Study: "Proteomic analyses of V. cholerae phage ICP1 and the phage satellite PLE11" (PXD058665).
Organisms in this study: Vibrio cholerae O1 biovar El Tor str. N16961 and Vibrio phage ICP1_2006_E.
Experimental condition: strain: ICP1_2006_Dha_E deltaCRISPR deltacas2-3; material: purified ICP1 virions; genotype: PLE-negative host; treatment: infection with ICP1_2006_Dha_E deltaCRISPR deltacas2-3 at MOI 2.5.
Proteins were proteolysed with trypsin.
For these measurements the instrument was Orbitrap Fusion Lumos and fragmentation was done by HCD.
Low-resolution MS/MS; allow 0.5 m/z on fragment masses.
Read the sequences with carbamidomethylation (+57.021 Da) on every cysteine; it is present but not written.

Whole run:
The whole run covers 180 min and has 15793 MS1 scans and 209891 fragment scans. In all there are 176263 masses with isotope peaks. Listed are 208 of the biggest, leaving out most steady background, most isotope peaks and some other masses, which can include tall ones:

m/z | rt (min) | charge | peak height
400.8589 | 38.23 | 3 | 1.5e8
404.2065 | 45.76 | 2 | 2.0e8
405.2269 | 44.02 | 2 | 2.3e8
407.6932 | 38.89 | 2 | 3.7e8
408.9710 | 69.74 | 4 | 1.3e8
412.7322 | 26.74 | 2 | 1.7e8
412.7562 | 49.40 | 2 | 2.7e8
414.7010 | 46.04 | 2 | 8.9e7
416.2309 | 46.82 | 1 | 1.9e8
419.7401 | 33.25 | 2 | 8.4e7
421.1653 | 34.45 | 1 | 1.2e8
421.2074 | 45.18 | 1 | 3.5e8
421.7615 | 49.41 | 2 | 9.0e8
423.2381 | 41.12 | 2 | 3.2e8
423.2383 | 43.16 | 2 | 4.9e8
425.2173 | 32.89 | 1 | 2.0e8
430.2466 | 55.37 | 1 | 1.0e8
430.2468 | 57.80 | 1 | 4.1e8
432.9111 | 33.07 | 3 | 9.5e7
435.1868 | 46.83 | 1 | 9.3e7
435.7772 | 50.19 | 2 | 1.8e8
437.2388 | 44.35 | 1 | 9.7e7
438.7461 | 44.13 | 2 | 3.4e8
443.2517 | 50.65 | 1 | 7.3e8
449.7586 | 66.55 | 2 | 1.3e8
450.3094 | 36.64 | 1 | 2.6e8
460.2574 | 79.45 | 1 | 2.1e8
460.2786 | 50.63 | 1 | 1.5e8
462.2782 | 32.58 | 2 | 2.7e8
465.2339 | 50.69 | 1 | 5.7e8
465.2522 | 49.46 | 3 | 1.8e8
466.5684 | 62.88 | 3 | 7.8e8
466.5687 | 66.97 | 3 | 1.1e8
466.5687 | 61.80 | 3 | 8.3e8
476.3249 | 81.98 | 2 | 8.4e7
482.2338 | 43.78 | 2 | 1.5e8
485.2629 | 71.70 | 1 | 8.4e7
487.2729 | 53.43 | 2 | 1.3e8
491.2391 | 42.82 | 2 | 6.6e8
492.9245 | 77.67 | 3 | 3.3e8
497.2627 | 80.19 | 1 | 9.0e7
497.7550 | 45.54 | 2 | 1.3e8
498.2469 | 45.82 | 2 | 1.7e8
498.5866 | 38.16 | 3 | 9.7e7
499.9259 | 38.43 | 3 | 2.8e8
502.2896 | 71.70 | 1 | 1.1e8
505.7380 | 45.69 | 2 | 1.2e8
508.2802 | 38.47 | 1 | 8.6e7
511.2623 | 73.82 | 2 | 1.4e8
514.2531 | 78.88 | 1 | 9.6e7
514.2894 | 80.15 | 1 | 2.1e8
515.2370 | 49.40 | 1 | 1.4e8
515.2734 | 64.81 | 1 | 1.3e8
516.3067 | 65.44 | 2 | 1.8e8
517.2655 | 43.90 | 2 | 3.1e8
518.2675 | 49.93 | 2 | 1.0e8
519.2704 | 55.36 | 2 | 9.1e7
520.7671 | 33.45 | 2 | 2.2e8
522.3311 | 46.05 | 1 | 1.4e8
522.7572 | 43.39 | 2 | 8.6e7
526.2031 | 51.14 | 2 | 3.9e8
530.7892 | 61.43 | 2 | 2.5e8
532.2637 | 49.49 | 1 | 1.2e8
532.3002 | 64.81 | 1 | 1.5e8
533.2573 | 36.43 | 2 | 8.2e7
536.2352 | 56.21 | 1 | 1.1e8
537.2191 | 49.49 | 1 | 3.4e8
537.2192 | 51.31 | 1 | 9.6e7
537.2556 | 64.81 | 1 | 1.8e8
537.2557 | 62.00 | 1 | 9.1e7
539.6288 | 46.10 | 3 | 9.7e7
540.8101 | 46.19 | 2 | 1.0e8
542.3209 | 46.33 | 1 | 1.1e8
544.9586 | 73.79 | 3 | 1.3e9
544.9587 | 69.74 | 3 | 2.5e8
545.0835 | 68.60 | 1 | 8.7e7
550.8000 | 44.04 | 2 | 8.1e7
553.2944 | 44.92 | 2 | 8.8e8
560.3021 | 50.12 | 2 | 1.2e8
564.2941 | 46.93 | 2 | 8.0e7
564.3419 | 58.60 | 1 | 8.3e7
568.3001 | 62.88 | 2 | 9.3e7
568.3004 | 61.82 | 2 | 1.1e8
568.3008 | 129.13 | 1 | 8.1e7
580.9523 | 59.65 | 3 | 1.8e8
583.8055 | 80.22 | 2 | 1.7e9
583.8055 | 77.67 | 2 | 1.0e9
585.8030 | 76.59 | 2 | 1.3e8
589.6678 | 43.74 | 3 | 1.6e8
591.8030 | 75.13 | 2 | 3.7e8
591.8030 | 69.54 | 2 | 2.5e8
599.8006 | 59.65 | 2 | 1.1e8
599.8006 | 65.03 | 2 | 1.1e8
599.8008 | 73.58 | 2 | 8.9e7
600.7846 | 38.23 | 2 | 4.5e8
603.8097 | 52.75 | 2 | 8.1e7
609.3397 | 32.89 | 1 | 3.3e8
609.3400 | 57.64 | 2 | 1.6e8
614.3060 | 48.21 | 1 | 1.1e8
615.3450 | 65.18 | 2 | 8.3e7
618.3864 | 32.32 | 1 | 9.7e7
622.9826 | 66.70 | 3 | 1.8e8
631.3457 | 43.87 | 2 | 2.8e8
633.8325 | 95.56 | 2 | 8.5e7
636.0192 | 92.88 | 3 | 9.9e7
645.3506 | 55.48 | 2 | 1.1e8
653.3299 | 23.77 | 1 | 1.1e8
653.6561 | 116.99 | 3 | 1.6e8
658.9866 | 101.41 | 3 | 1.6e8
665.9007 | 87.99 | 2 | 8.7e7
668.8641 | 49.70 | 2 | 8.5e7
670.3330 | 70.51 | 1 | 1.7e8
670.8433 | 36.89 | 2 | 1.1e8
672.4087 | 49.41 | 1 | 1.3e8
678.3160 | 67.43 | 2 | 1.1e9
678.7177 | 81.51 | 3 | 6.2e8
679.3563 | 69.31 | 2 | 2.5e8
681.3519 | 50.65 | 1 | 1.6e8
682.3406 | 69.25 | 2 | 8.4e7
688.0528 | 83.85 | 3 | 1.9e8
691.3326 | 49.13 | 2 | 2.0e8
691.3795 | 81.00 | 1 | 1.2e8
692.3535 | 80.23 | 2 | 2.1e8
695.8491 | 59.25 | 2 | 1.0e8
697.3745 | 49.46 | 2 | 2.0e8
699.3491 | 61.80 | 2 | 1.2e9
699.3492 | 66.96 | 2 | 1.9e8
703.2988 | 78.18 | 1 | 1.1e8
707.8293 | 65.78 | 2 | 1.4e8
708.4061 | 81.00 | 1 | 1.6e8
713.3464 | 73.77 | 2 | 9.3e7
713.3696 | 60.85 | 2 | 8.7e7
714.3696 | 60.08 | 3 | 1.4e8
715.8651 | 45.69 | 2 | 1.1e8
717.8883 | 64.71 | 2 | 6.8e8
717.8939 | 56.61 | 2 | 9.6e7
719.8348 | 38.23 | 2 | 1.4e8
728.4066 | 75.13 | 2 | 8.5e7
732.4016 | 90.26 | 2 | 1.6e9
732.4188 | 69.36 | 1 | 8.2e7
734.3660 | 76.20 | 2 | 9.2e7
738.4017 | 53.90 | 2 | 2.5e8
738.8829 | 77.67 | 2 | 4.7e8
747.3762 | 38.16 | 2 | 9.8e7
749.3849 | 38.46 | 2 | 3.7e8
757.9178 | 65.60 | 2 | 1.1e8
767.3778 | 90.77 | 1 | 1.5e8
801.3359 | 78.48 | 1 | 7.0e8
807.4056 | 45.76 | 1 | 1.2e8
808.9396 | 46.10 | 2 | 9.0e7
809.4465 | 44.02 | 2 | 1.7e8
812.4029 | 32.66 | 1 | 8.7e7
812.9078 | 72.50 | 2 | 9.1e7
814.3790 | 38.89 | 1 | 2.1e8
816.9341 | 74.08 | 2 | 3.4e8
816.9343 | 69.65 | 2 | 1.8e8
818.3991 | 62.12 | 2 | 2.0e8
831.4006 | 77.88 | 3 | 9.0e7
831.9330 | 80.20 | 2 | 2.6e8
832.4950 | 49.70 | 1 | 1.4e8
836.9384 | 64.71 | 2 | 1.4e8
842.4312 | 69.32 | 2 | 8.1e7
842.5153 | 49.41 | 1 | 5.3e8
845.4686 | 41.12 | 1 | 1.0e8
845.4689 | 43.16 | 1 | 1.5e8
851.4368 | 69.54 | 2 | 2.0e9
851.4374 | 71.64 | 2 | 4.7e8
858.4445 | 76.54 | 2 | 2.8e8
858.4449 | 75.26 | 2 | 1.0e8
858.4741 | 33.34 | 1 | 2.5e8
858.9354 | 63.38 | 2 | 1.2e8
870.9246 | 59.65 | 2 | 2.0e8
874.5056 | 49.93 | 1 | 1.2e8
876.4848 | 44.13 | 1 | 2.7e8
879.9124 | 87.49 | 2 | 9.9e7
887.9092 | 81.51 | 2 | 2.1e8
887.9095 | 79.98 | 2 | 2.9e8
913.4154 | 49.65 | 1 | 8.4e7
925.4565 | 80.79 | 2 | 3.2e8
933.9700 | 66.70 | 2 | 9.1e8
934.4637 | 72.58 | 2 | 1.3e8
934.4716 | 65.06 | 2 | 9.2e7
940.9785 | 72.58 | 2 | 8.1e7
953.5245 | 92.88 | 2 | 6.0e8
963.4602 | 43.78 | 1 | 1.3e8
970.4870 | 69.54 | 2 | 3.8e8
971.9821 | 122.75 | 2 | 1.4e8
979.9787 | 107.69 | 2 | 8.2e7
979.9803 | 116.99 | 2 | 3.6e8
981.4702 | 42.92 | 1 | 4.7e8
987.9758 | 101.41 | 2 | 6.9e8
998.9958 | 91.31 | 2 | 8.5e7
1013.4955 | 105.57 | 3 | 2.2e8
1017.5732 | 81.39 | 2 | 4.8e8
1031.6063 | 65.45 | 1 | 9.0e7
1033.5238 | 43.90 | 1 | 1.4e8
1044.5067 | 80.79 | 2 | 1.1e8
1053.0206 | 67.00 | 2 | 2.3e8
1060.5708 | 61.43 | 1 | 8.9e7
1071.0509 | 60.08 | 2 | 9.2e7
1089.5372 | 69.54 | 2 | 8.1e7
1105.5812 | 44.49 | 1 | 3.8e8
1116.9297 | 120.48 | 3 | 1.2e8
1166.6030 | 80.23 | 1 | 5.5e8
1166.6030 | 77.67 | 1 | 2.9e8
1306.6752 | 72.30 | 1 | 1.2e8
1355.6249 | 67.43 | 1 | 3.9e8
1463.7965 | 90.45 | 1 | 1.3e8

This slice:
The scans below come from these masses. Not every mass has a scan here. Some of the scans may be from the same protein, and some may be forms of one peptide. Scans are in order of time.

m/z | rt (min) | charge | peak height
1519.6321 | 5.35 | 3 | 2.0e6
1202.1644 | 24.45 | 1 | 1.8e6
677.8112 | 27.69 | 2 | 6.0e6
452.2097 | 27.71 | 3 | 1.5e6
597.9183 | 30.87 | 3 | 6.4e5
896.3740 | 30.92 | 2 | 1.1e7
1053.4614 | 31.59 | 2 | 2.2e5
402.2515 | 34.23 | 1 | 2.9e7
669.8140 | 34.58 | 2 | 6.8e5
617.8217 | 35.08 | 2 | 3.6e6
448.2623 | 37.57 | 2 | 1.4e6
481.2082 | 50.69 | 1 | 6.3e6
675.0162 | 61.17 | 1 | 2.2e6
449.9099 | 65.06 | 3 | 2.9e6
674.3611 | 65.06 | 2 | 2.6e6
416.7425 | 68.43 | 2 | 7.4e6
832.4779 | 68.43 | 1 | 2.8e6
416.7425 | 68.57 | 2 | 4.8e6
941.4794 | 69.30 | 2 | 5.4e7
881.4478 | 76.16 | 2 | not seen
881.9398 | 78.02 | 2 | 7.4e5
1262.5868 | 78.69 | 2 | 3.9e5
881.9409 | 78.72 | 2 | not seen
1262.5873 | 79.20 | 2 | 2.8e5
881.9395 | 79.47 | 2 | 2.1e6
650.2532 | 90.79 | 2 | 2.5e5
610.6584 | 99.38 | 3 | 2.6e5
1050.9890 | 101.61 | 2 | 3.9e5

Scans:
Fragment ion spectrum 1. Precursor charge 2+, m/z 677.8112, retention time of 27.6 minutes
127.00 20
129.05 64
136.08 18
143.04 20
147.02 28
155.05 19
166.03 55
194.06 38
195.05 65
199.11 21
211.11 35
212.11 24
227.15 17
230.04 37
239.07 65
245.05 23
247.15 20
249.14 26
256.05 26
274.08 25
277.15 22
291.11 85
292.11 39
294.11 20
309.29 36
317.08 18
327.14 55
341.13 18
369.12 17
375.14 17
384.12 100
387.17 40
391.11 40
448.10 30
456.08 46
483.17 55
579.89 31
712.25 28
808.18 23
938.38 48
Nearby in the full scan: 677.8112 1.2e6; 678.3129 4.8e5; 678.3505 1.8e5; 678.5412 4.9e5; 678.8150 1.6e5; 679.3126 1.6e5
First choice: HTNPEGGDVGPM[Oxidation]K
Confidence: almost certain
Fragment matches: y1-H2O at 129.05; y1 at 147.02; a2 at 211.11; b2 at 239.07; y2-NH3 at 277.15; y2 at 294.11; y3 at 391.11; y4 at 448.10; b8 at 808.18

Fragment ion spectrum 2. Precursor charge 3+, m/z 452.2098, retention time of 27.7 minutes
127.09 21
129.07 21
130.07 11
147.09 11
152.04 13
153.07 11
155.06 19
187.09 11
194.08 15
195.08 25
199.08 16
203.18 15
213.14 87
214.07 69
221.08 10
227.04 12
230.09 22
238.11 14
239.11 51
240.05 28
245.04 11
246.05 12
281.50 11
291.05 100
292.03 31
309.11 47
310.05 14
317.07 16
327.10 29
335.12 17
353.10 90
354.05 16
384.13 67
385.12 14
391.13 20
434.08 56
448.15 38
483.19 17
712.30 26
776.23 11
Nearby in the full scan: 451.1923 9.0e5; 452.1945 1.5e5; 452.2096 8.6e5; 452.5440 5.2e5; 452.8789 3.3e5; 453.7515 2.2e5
The same neutral mass as scan 1, in a different charge state and at about the same time. The peaks in common include scan 1's b2, y1, y3 and y4.
First choice: HTNPEGGDVGPM[Oxidation]K
Confidence: almost certain
Fragment matches: y1-H2O at 129.07; y1 at 147.09; b2-H2O at 221.08; b2 at 239.11; b3-H2O at 335.12; b3 at 353.10; b3 isotope at 354.05; y3 at 391.13; y4 at 448.15; b10^2 at 483.19; y8 at 776.23

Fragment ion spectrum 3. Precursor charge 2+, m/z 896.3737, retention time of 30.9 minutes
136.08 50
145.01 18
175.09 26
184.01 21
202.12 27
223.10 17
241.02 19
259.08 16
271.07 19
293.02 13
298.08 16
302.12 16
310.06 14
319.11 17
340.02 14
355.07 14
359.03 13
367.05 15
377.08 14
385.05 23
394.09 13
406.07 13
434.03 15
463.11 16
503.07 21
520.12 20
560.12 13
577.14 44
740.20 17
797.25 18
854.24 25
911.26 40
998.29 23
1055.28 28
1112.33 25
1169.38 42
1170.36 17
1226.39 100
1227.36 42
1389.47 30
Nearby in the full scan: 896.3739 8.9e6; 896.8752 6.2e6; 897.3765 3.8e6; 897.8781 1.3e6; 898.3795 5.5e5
First choice: GGSGGSYGGGGSGGGYGGGSGSR
Confidence: almost certain
Fragment matches: imm(Y) at 136.08; y1 at 175.09; b3-H2O at 184.01; b4-H2O at 241.02; b4 at 259.08; b5-H2O at 298.08; y3-NH3 at 302.12; y3 at 319.11; b6-H2O at 385.05; y4 at 406.07; y5 at 463.11; y6-NH3 at 503.07; y6 at 520.12; y7-NH3 at 560.12; y7 at 577.14; y8 at 740.20; y9 at 797.25; y10 at 854.24; y11 at 911.26; y12 at 998.29; y13 at 1055.28; y14 at 1112.33; y15 at 1169.38; y15 isotope at 1170.36; y16 at 1226.39; y16 isotope at 1227.36; y17 at 1389.47

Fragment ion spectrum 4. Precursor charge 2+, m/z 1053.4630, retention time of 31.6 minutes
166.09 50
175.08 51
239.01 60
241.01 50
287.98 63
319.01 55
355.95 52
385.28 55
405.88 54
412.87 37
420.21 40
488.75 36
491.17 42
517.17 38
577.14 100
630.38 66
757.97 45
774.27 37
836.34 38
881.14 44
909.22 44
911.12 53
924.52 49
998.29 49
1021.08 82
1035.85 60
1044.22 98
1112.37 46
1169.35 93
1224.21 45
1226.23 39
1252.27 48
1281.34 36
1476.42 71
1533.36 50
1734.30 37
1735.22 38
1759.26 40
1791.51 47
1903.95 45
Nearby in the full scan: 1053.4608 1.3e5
Compared with scan 3, the neutral mass is about 314.18 Da heavier. Shared peaks include that scan's y3, y4, y7, y11, y12, y14, y15 and y16.
First choice: GSR[Methyl]GGSGGSYGGGGSGGGYGGGSGSR
Confidence: more likely than not
Fragment matches: y1 at 175.08; y3 at 319.01; y4 at 405.88; y7 at 577.14; b8 at 630.38; y11 at 911.12; y12 at 998.29; p-H2O^2 at 1044.22; y14 at 1112.37; y15 at 1169.35; y16 at 1226.23; b16 at 1252.27; y18 at 1476.42; y19 at 1533.36; y22 at 1734.30; y22 isotope at 1735.22; y23 at 1791.51

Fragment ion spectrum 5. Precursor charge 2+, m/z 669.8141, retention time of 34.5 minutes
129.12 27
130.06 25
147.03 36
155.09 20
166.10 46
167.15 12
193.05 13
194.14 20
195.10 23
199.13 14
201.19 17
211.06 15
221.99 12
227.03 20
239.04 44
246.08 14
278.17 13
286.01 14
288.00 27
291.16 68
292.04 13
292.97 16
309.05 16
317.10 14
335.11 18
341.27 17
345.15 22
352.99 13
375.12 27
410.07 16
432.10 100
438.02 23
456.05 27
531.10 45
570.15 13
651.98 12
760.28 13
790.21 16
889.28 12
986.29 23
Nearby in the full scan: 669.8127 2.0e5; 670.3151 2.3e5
Relative to scan 2, the neutral mass is about 15.99 Da lighter. Recurring here: scan 2's b2, b3 and y1. Shifted by that mass: scan 2's y3 to 375.12, y4 to 432.10, y8 to 760.28.
First choice: HTNPEGGDVGPMK
Confidence: almost certain
Fragment matches: y1 at 147.03; a2 at 211.06; b2 at 239.04; y2 at 278.17; b3-H2O at 335.11; b3 at 352.99; y3 at 375.12; y4 at 432.10; y5 at 531.10; y8 at 760.28; b8-H2O at 790.21; y9 at 889.28; y10 at 986.29

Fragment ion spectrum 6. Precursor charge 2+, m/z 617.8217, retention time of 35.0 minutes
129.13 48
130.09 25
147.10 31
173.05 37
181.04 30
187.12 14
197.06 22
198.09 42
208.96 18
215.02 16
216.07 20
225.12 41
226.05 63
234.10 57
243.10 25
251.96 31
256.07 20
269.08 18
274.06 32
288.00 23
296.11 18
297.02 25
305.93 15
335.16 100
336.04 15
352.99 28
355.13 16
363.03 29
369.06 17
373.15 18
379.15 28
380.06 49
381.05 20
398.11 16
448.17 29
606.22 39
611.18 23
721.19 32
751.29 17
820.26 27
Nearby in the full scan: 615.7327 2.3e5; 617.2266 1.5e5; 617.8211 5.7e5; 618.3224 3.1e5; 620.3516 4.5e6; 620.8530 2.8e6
First choice: QNATVDGTITSK
Confidence: almost certain
Fragment matches: y1-H2O at 129.13; y1 at 147.10; a2 at 215.02; y2-H2O at 216.07; b2-H2O at 225.12; b2-NH3 at 226.05; y2 at 234.10; b2 at 243.10; b3-H2O at 296.11; b3-NH3 at 297.02; y3 at 335.16; b4-NH3 at 398.11; y4 at 448.17; y6 at 606.22; b6-H2O at 611.18; y7 at 721.19; y8 at 820.26

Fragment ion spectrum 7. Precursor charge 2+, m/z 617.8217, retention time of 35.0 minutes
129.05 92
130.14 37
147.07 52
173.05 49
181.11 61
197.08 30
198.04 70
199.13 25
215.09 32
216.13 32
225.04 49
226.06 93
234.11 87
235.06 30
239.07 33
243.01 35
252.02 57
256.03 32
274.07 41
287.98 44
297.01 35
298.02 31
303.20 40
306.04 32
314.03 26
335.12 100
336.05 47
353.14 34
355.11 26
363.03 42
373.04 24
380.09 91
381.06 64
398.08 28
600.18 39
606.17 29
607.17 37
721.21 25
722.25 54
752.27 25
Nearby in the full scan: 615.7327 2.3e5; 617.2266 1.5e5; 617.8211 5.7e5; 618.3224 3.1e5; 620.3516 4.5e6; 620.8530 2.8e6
Same precursor as scan 6 and at about the same time. Shared peaks include that scan's b2, y1, y2, y3, y6 and y7.
First choice: QNATVDGTITSK
Confidence: almost certain
Fragment matches: y1-H2O at 129.05; y1 at 147.07; a2 at 215.09; b2-H2O at 225.04; b2-NH3 at 226.06; y2 at 234.11; b2 at 243.01; b3 at 314.03; y3 at 335.12; b4-NH3 at 398.08; y6 at 606.17; y7 at 721.21

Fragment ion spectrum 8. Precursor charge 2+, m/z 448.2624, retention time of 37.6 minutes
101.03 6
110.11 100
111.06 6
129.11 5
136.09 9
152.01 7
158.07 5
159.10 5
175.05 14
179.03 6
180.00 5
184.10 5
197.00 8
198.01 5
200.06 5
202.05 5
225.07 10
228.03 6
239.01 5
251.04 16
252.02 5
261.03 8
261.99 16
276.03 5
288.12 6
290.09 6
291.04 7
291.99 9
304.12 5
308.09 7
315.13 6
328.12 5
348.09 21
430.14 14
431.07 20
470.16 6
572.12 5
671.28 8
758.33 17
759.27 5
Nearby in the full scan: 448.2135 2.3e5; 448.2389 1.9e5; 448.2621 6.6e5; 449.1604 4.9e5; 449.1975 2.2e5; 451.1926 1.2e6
First choice: HSVQVGIR
Confidence: almost certain
Fragment matches: y1-NH3 at 158.07; y1 at 175.05; a2 at 197.00; b2 at 225.07; y2 at 288.12; y3-NH3 at 328.12; y6 at 671.28; y7 at 758.33; y7 isotope at 759.27

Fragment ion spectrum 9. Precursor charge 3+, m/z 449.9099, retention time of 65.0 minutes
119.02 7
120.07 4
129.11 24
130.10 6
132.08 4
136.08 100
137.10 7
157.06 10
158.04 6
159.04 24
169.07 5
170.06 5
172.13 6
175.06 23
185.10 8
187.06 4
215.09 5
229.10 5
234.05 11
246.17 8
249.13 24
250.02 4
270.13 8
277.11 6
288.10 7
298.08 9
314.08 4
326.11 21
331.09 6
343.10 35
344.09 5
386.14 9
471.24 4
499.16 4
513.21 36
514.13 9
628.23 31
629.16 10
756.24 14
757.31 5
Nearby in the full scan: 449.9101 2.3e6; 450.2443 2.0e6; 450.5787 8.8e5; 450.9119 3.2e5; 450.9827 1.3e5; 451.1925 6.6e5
First choice: YLEWKDGIPAR
Confidence: almost certain
Fragment matches: imm(Y) at 136.08; y1-H2O at 157.06; imm(W) at 159.04; y3^2 at 172.13; y1 at 175.06; y2 at 246.17; a2 at 249.13; b2 at 277.11; y3-NH3 at 326.11; y3 at 343.10; y5 at 513.21; y5 isotope at 514.13; y6 at 628.23; y6 isotope at 629.16; y7 at 756.24; y7 isotope at 757.31

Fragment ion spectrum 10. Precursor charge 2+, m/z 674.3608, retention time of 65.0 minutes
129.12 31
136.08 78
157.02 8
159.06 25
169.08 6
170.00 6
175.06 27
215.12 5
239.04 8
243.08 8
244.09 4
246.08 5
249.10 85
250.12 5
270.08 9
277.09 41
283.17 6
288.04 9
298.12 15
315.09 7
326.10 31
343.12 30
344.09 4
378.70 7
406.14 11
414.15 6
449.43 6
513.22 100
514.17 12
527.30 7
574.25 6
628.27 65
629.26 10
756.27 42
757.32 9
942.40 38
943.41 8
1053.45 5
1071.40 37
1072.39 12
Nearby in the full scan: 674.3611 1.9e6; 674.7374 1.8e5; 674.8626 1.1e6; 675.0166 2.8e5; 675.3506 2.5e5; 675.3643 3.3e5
The same neutral mass as scan 9, at another charge and at about the same time. The peaks in common include scan 9's b2, y1, y2, y3, y5, y6 and y7.
First choice: YLEWKDGIPAR
Confidence: almost certain
Fragment matches: y1-H2O at 157.02; imm(W) at 159.06; y1 at 175.06; y2 at 246.08; a2 at 249.10; b2 at 277.09; y6^2 at 315.09; y3-NH3 at 326.10; y3 at 343.12; y7^2 at 378.70; b3 at 406.14; y5 at 513.22; y5 isotope at 514.17; y9-H2O^2 at 527.30; b4-H2O at 574.25; y6 at 628.27; y6 isotope at 629.26; y7 at 756.27; y7 isotope at 757.32; y8 at 942.40; y8 isotope at 943.41; y9-H2O at 1053.45; y9 at 1071.40; y9 isotope at 1072.39

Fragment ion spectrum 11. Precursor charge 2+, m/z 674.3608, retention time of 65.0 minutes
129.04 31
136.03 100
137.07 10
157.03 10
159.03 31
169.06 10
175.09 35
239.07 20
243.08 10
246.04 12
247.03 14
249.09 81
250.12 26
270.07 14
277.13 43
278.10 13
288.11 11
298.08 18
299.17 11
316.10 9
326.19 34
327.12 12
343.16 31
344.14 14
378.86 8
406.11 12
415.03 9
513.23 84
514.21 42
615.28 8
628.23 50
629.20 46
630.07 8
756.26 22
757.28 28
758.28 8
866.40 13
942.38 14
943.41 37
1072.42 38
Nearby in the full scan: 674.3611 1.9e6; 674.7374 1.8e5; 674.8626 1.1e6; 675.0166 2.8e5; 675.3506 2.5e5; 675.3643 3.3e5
The same precursor as scan 10 and at about the same time. Shared peaks include scan 10's y1, y2, y3, y5, y6, y7, y7^2 and y8.
First choice: YLEWKDGIPAR
Confidence: almost certain
Fragment matches: y1-H2O at 157.03; imm(W) at 159.03; y1 at 175.09; y2 at 246.04; a2 at 249.09; b2 at 277.13; y3 at 343.16; y7^2 at 378.86; b3 at 406.11; y5 at 513.23; y6 at 628.23; y7 at 756.26; y8 at 942.38

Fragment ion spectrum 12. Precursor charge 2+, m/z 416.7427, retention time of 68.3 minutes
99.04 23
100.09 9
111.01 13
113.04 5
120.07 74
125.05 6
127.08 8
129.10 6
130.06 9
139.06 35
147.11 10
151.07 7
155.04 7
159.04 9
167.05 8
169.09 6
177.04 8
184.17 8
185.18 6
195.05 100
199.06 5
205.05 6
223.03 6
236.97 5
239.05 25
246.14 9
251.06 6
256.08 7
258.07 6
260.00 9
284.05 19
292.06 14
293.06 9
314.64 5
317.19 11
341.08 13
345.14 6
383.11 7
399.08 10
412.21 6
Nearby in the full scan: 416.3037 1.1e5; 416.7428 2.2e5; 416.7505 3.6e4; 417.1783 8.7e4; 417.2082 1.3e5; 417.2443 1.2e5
First choice: FGPWVVK
Confidence: highly likely
Fragment matches: y1-H2O at 129.10; y1-NH3 at 130.06; y1 at 147.11; imm(W) at 159.04; a2 at 177.04; b2 at 205.05; y2 at 246.14; b3-H2O at 284.05; y3 at 345.14

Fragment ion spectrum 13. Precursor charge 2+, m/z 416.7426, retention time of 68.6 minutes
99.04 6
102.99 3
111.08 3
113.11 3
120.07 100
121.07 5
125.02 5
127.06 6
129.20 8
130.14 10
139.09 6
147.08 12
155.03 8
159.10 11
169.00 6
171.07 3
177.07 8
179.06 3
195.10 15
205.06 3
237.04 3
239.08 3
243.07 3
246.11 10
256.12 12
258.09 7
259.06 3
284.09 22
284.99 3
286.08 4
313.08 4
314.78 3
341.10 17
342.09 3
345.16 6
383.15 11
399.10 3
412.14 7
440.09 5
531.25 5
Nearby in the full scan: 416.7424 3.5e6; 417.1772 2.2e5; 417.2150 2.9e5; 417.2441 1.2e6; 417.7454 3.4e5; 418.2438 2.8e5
Same precursor as scan 12 and at about the same time. The peaks in common include that scan's b2, y1, y2 and y3.
First choice: FGPWVVK
Confidence: almost certain
Fragment matches: y1-NH3 at 130.14; y1 at 147.08; imm(W) at 159.10; a2 at 177.07; b2 at 205.06; y2 at 246.11; b3-H2O at 284.09; y3 at 345.16; y4 at 531.25

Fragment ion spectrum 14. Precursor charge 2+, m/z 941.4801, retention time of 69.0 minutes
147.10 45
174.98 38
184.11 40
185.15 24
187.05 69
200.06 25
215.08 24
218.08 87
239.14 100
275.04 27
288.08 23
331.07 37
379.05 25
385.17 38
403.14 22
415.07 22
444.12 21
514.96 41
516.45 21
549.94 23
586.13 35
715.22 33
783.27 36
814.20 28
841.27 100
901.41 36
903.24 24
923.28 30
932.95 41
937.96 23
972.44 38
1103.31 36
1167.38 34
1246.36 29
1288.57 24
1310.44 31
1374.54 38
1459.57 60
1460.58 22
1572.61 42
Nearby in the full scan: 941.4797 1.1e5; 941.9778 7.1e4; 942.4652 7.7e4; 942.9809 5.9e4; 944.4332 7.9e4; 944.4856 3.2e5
First choice: TLNDM[Oxidation]RQEYE[Methyl]QLIAK
Confidence: more likely than not
Fragment matches: y1 at 147.10; a2 at 187.05; y2-H2O at 200.06; b2 at 215.08; y2 at 218.08; y3 at 331.07; b4 or y4 at 444.12; y6 at 715.22; b9 at 1167.38; b10 at 1310.44

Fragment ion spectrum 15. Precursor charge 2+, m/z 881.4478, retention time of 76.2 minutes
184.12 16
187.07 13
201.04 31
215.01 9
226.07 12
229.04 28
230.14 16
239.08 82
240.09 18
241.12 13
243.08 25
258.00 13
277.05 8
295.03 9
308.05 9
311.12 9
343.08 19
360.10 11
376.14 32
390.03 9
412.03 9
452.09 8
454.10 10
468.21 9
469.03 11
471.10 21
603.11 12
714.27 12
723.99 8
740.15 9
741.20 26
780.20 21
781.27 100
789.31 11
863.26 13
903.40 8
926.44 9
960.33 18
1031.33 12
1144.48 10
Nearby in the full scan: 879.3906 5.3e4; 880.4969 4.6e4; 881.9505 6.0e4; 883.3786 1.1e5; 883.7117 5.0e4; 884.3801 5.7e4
First choice: DLNQFLAGNGEQVTQK
Confidence: almost certain
Fragment matches: a2 at 201.04; b2 at 229.04; y2-NH3 at 258.00; b3 at 343.08; y3 at 376.14; y8^2 at 452.09; b4-NH3 at 454.10; b4 at 471.10; y5 at 603.11; b6-NH3 or y6-H2O at 714.27; y7 at 789.31; y8 at 903.40; y9 at 960.33; y10 at 1031.33; y11 at 1144.48

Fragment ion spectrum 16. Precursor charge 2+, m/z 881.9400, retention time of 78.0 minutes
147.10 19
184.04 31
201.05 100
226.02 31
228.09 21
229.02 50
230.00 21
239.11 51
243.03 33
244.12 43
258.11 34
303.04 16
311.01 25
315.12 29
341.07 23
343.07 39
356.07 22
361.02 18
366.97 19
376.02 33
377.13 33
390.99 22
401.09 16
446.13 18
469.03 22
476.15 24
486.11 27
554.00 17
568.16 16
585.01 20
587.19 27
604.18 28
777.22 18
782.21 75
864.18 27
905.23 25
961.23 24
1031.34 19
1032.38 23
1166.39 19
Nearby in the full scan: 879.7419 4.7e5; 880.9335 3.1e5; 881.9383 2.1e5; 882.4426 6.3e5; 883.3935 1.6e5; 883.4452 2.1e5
First choice: DLNQFLAGNGEQVTQ[Deamidated]K
Confidence: highly likely
Fragment matches: y1 at 147.10; a2 at 201.05; b2 at 229.02; y2-H2O at 258.11; a3 at 315.12; b3 at 343.07; y3 at 377.13; y4 at 476.15; y5-NH3 at 587.19; y5 at 604.18; y9 at 961.23; y10 at 1032.38

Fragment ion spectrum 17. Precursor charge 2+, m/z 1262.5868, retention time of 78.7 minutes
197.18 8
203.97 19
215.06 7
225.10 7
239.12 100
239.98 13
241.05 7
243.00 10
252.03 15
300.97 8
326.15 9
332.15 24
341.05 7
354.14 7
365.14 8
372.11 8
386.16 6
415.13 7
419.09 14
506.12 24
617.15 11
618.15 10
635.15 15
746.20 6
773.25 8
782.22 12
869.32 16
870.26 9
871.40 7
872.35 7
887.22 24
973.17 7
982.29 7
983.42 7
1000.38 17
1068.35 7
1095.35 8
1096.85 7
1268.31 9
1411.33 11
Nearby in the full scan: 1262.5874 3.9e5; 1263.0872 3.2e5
First choice: EIETYHNLLE[Methyl]GGQEDFESSGAGK
Confidence: more likely than not
Could also be: EIETYHNLLEGGQE[Methyl]DFESSGAGK (less likely); EIETYHNLLEGGQED[Methyl]FESSGAGK (less likely)
Fragment matches for the leading candidate: y2 at 203.97; a2 at 215.06; b2-H2O at 225.10; b2 at 243.00; y4 at 332.15; b3-H2O at 354.14; b3 at 372.11; y5 at 419.09; y6 at 506.12; y7-H2O at 617.15; y7 at 635.15; b6 at 773.25; y8 at 782.22; b7-H2O at 869.32; b7 at 887.22; b8-H2O at 982.29; b8 at 1000.38; b9-H2O at 1095.35; b19^2 at 1096.85; y13 at 1268.31; y14 at 1411.33

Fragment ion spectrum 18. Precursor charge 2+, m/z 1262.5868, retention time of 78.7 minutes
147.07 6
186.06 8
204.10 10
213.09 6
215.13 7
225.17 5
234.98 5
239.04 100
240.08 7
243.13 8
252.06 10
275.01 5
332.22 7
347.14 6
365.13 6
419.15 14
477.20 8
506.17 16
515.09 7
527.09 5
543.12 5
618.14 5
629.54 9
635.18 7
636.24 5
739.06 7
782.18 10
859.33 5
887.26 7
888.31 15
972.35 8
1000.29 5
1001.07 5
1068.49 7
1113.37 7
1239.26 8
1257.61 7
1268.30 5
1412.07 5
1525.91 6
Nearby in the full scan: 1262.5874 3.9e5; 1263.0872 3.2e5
First choice: EIETYHNLLE[Methyl]GGQEDFESSGAGK
Confidence: about even
Could also be: EIETYHNLLEGGQE[Methyl]DFESSGAGK (less likely); EIETYHNLLEGGQED[Methyl]FESSGAGK (less likely)
Fragment matches for the leading candidate: y1 at 147.07; y2-H2O at 186.06; y2 at 204.10; a2 at 215.13; b2-H2O at 225.17; b2 at 243.13; y3 at 275.01; y4 at 332.22; y5 at 419.15; y6 at 506.17; y7 at 635.18; y8 at 782.18; a7 at 859.33; b7 at 887.26; a8 at 972.35; b8 at 1000.29; b9 at 1113.37; y13 at 1268.30

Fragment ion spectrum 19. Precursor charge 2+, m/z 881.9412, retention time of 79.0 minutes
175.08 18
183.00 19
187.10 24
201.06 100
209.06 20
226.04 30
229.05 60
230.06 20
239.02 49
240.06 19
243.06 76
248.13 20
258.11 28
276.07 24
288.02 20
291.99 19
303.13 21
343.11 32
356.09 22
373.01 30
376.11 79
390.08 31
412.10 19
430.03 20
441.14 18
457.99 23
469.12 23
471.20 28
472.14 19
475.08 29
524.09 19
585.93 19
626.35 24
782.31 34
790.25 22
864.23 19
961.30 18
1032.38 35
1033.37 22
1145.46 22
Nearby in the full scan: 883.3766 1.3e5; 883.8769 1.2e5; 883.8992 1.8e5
Same precursor as scan 16. A modification may sit on another residue here, which would move the fragments between the two sites. Shared peaks include that scan's b2, b3, y9 and y10.
First choice: DLNQFLAGNGEQ[Deamidated]VTQK
Confidence: about even
Could also be: DLNQFLAGN[Deamidated]GEQVTQK (about even)
Fragment matches for the leading candidate: a2 at 201.06; b2 at 229.05; y2-NH3 at 258.11; b3 at 343.11; y3 at 376.11; b4 at 471.20; y4 at 475.08; y7 at 790.25; y9 at 961.30; y10 at 1032.38; y10 isotope at 1033.37; y11 at 1145.46

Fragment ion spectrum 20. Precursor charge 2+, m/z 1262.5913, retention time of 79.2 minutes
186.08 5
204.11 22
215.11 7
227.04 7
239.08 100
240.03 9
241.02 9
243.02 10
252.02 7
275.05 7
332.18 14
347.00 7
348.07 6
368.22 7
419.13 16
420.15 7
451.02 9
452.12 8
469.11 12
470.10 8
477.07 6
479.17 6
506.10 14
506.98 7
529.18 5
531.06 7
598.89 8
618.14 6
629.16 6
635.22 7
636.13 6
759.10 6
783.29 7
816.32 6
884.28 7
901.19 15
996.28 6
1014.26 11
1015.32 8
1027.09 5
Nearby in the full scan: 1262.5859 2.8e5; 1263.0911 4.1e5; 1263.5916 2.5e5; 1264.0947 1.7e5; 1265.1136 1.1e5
First choice: EIE[Methyl]TYHNLLEGGQEDFESSGAGK
Confidence: less likely
Could also be: E[Methyl]IETYHNLLEGGQEDFESSGAGK (less likely)
Fragment matches for the leading candidate: y2-H2O at 186.08; y2 at 204.11; a2 at 215.11; b2 at 243.02; y3 at 275.05; y4 at 332.18; b3-H2O at 368.22; y5 at 419.13; b4-H2O at 469.11; y6 at 506.10; y7-NH3 at 618.14; y7 at 635.22; b7-NH3 at 884.28; b7 at 901.19; b8-H2O at 996.28; b8 at 1014.26; b8 isotope at 1015.32

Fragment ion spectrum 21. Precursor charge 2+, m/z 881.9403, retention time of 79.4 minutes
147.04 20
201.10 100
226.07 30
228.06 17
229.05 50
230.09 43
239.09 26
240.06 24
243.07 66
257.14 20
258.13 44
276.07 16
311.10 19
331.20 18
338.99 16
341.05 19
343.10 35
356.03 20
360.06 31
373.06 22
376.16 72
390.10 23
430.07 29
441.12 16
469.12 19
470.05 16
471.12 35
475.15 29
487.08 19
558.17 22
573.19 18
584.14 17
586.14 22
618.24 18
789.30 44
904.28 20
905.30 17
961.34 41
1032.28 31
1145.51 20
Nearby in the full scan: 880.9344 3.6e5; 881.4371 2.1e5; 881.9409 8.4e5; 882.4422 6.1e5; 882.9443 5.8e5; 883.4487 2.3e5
The same precursor as scan 16. A modification may sit on another residue here, which would move the fragments between the two sites. The peaks in common include that scan's b2, b3, y1, y9 and y10.
First choice: DLNQFLAGN[Deamidated]GEQVTQK
Confidence: almost certain
Fragment matches: y1 at 147.04; a2 at 201.10; b2 at 229.05; y2-H2O at 257.14; b3 at 343.10; y3 at 376.16; b4 at 471.12; y4 at 475.15; y11^2 at 573.19; b5 at 618.24; y7 at 789.30; y8 at 904.28; y9 at 961.34; y10 at 1032.28; y11 at 1145.51

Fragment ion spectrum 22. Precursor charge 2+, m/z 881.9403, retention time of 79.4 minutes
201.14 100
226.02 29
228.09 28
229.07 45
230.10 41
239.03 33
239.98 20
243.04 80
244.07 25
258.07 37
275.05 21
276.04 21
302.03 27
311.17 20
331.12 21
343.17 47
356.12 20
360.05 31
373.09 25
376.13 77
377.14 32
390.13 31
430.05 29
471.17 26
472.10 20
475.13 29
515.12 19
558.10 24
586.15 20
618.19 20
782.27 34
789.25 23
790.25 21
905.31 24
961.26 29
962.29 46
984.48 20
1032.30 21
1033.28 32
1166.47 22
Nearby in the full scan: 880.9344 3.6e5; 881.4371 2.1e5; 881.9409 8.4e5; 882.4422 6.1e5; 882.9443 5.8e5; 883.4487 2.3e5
Same precursor as scan 21 and at about the same time. The peaks in common include that scan's b3, b4, b5, y3, y4, y7, y9 and y10.
First choice: DLNQFLAGN[Deamidated]GEQVTQK
Confidence: highly likely
Could also be: DLNQFLAGNGEQ[Deamidated]VTQK (less likely)
Fragment matches for the leading candidate: a2 at 201.14; b2 at 229.07; y2-NH3 at 258.07; y2 at 275.05; b3 at 343.17; y3 at 376.13; b4 at 471.17; y4 at 475.13; b5 at 618.19; y7 at 789.25; y9 at 961.26; y10 at 1032.30

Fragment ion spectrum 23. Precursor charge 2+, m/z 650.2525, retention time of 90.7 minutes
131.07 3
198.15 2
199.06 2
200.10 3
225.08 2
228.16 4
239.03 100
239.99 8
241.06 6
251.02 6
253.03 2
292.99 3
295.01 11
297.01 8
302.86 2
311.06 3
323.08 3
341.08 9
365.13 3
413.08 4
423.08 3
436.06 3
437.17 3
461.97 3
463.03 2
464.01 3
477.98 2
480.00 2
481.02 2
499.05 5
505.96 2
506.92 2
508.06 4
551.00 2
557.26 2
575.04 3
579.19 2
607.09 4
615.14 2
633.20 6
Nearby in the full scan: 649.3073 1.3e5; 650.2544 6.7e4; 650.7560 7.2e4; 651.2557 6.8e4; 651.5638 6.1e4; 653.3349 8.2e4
First choice: no confident match

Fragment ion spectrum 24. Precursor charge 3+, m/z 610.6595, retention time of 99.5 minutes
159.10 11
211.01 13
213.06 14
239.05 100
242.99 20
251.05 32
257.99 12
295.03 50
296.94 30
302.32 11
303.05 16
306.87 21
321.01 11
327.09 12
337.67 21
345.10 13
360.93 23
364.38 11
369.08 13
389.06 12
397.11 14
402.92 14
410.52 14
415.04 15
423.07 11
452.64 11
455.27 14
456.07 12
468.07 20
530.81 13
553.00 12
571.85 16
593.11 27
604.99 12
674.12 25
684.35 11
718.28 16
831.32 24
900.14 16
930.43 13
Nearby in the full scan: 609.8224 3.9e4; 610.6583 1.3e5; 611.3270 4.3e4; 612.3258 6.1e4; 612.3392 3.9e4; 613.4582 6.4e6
First choice: LPCSVDDLVILHFSSK
Confidence: highly likely
Fragment matches: b2 at 211.01; y3-H2O or y5^2 at 303.05; y3 at 321.01; y4 at 468.07; y6 at 718.28; y7 at 831.32; b8 at 900.14; y8 at 930.43

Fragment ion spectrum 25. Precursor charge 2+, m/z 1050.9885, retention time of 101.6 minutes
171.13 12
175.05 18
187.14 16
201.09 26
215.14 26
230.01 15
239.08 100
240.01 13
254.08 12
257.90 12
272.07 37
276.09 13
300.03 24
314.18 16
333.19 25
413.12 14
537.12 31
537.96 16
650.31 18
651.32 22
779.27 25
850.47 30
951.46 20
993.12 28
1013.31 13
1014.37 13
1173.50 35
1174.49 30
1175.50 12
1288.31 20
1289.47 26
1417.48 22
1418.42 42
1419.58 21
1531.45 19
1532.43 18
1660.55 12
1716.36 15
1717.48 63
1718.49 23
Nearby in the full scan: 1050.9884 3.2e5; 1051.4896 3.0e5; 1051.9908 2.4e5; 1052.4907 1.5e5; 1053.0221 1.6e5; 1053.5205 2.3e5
First choice: AAEIGELEDCYAELGFGTR
Confidence: almost certain
Fragment matches: y1 at 175.05; b3-H2O at 254.08; b3 at 272.07; y2 at 276.09; y3 at 333.19; y5 at 537.12; y6 at 650.31; y7 at 779.27; y8 at 850.47; y9 at 1013.31; y10 at 1173.50; y10 isotope at 1174.49; y11 at 1288.31; y12 at 1417.48

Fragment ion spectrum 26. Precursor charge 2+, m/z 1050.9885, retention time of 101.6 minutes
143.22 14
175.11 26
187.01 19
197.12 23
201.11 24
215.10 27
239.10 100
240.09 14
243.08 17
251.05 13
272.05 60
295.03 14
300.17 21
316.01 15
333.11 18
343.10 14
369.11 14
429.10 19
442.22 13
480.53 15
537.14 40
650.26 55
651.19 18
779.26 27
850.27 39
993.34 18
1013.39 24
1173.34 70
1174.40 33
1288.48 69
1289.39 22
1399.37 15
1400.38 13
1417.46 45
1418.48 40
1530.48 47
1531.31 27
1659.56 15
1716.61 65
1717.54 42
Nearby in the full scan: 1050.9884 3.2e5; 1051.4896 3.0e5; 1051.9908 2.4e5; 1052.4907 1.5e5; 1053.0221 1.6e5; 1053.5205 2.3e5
The same precursor as scan 25 and at about the same time. The peaks in common include scan 25's y5, y6, y7, y8, y9, y10, y11 and y12.
First choice: AAEIGELEDCYAELGFGTR
Confidence: almost certain
Fragment matches: y1 at 175.11; b3 at 272.05; y3-NH3 at 316.01; y3 at 333.11; b5 at 442.22; y5 at 537.14; y6 at 650.26; y6 isotope at 651.19; y7 at 779.26; y8 at 850.27; y9 at 1013.39; y10 at 1173.34; y10 isotope at 1174.40; y11 at 1288.48; y11 isotope at 1289.39; y12-H2O at 1399.37; y12-H2O isotope at 1400.38; y12 at 1417.46; y12 isotope at 1418.48; y13 at 1530.48; y13 isotope at 1531.31; y14 at 1659.56; y15 at 1716.61; y15 isotope at 1717.54

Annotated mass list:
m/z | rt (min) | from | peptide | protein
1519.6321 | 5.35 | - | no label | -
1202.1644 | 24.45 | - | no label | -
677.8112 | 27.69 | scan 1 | HTNPEGGDVGPM[Oxidation]K | ORF75
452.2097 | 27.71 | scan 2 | HTNPEGGDVGPM[Oxidation]K | ORF75
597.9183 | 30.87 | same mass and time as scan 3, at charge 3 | GGSGGSYGGGGSGGGYGGGSGSR | KRT9 of Homo sapiens (or a close relative), a contaminant
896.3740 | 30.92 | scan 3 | GGSGGSYGGGGSGGGYGGGSGSR | KRT9 of Homo sapiens (or a close relative), a contaminant
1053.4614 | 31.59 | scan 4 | GSR[Methyl]GGSGGSYGGGGSGGGYGGGSGSR (uncertain) | KRT9 of Homo sapiens (or a close relative), a contaminant, if the peptide is right
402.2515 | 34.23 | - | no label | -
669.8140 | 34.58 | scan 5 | HTNPEGGDVGPMK | ORF75
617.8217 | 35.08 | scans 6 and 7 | QNATVDGTITSK | ORF75
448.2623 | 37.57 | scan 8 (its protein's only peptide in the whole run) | HSVQVGIR | Agmatinase (Q9KLD2) (rests on one peptide)
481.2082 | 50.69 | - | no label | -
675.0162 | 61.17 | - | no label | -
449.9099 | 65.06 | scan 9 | YLEWKDGIPAR | ORF75
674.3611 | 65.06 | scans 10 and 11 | YLEWKDGIPAR | ORF75
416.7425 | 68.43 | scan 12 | FGPWVVK | ORF75
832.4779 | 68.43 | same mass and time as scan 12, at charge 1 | FGPWVVK | ORF75
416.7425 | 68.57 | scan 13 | FGPWVVK | ORF75
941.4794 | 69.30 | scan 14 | TLNDM[Oxidation]RQEYE[Methyl]QLIAK (uncertain) | KRT9 of Homo sapiens (or a close relative), a contaminant, if the peptide is right
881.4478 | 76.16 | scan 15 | DLNQFLAGNGEQVTQK | ORF75
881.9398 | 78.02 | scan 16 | DLNQFLAGNGEQVTQ[Deamidated]K | ORF75
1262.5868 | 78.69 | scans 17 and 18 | EIETYHNLLE[Methyl]GGQEDFESSGAGK (site uncertain) | KRT9 of Homo sapiens (or a close relative), a contaminant
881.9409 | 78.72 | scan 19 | DLNQFLAGNGEQ[Deamidated]VTQK (site uncertain) | ORF75
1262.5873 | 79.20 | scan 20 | EIE[Methyl]TYHNLLEGGQEDFESSGAGK (only a guess) | KRT9 of Homo sapiens (or a close relative), a contaminant, if the peptide is right
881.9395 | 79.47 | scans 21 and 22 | DLNQFLAGN[Deamidated]GEQVTQK | ORF75
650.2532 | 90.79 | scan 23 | no label | -
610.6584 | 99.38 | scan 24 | LPCSVDDLVILHFSSK | ORF75
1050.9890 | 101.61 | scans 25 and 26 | AAEIGELEDCYAELGFGTR | ORF75

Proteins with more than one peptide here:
- Scans 1, 2, 5, 6, 7, 9, 10, 11, 12, 13, 15, 16, 19, 21, 22, 24, 25 and 26: 7 peptides of Putative baseplate assembly protein (ORF75, F1D197, Vibrio phage ICP1). These scans cover residues 22-32, 78-135, 194-205 and 245-257 of its 257 residues.
- Scans 3, 17 and 18: 2 peptides of Keratin, type I cytoskeletal 9 (KRT9, P35527, Homo sapiens), a common contaminant. These scans cover residues 450-472 and 491-513 of its 623 residues. Scans 4, 14 and 20 may belong here too.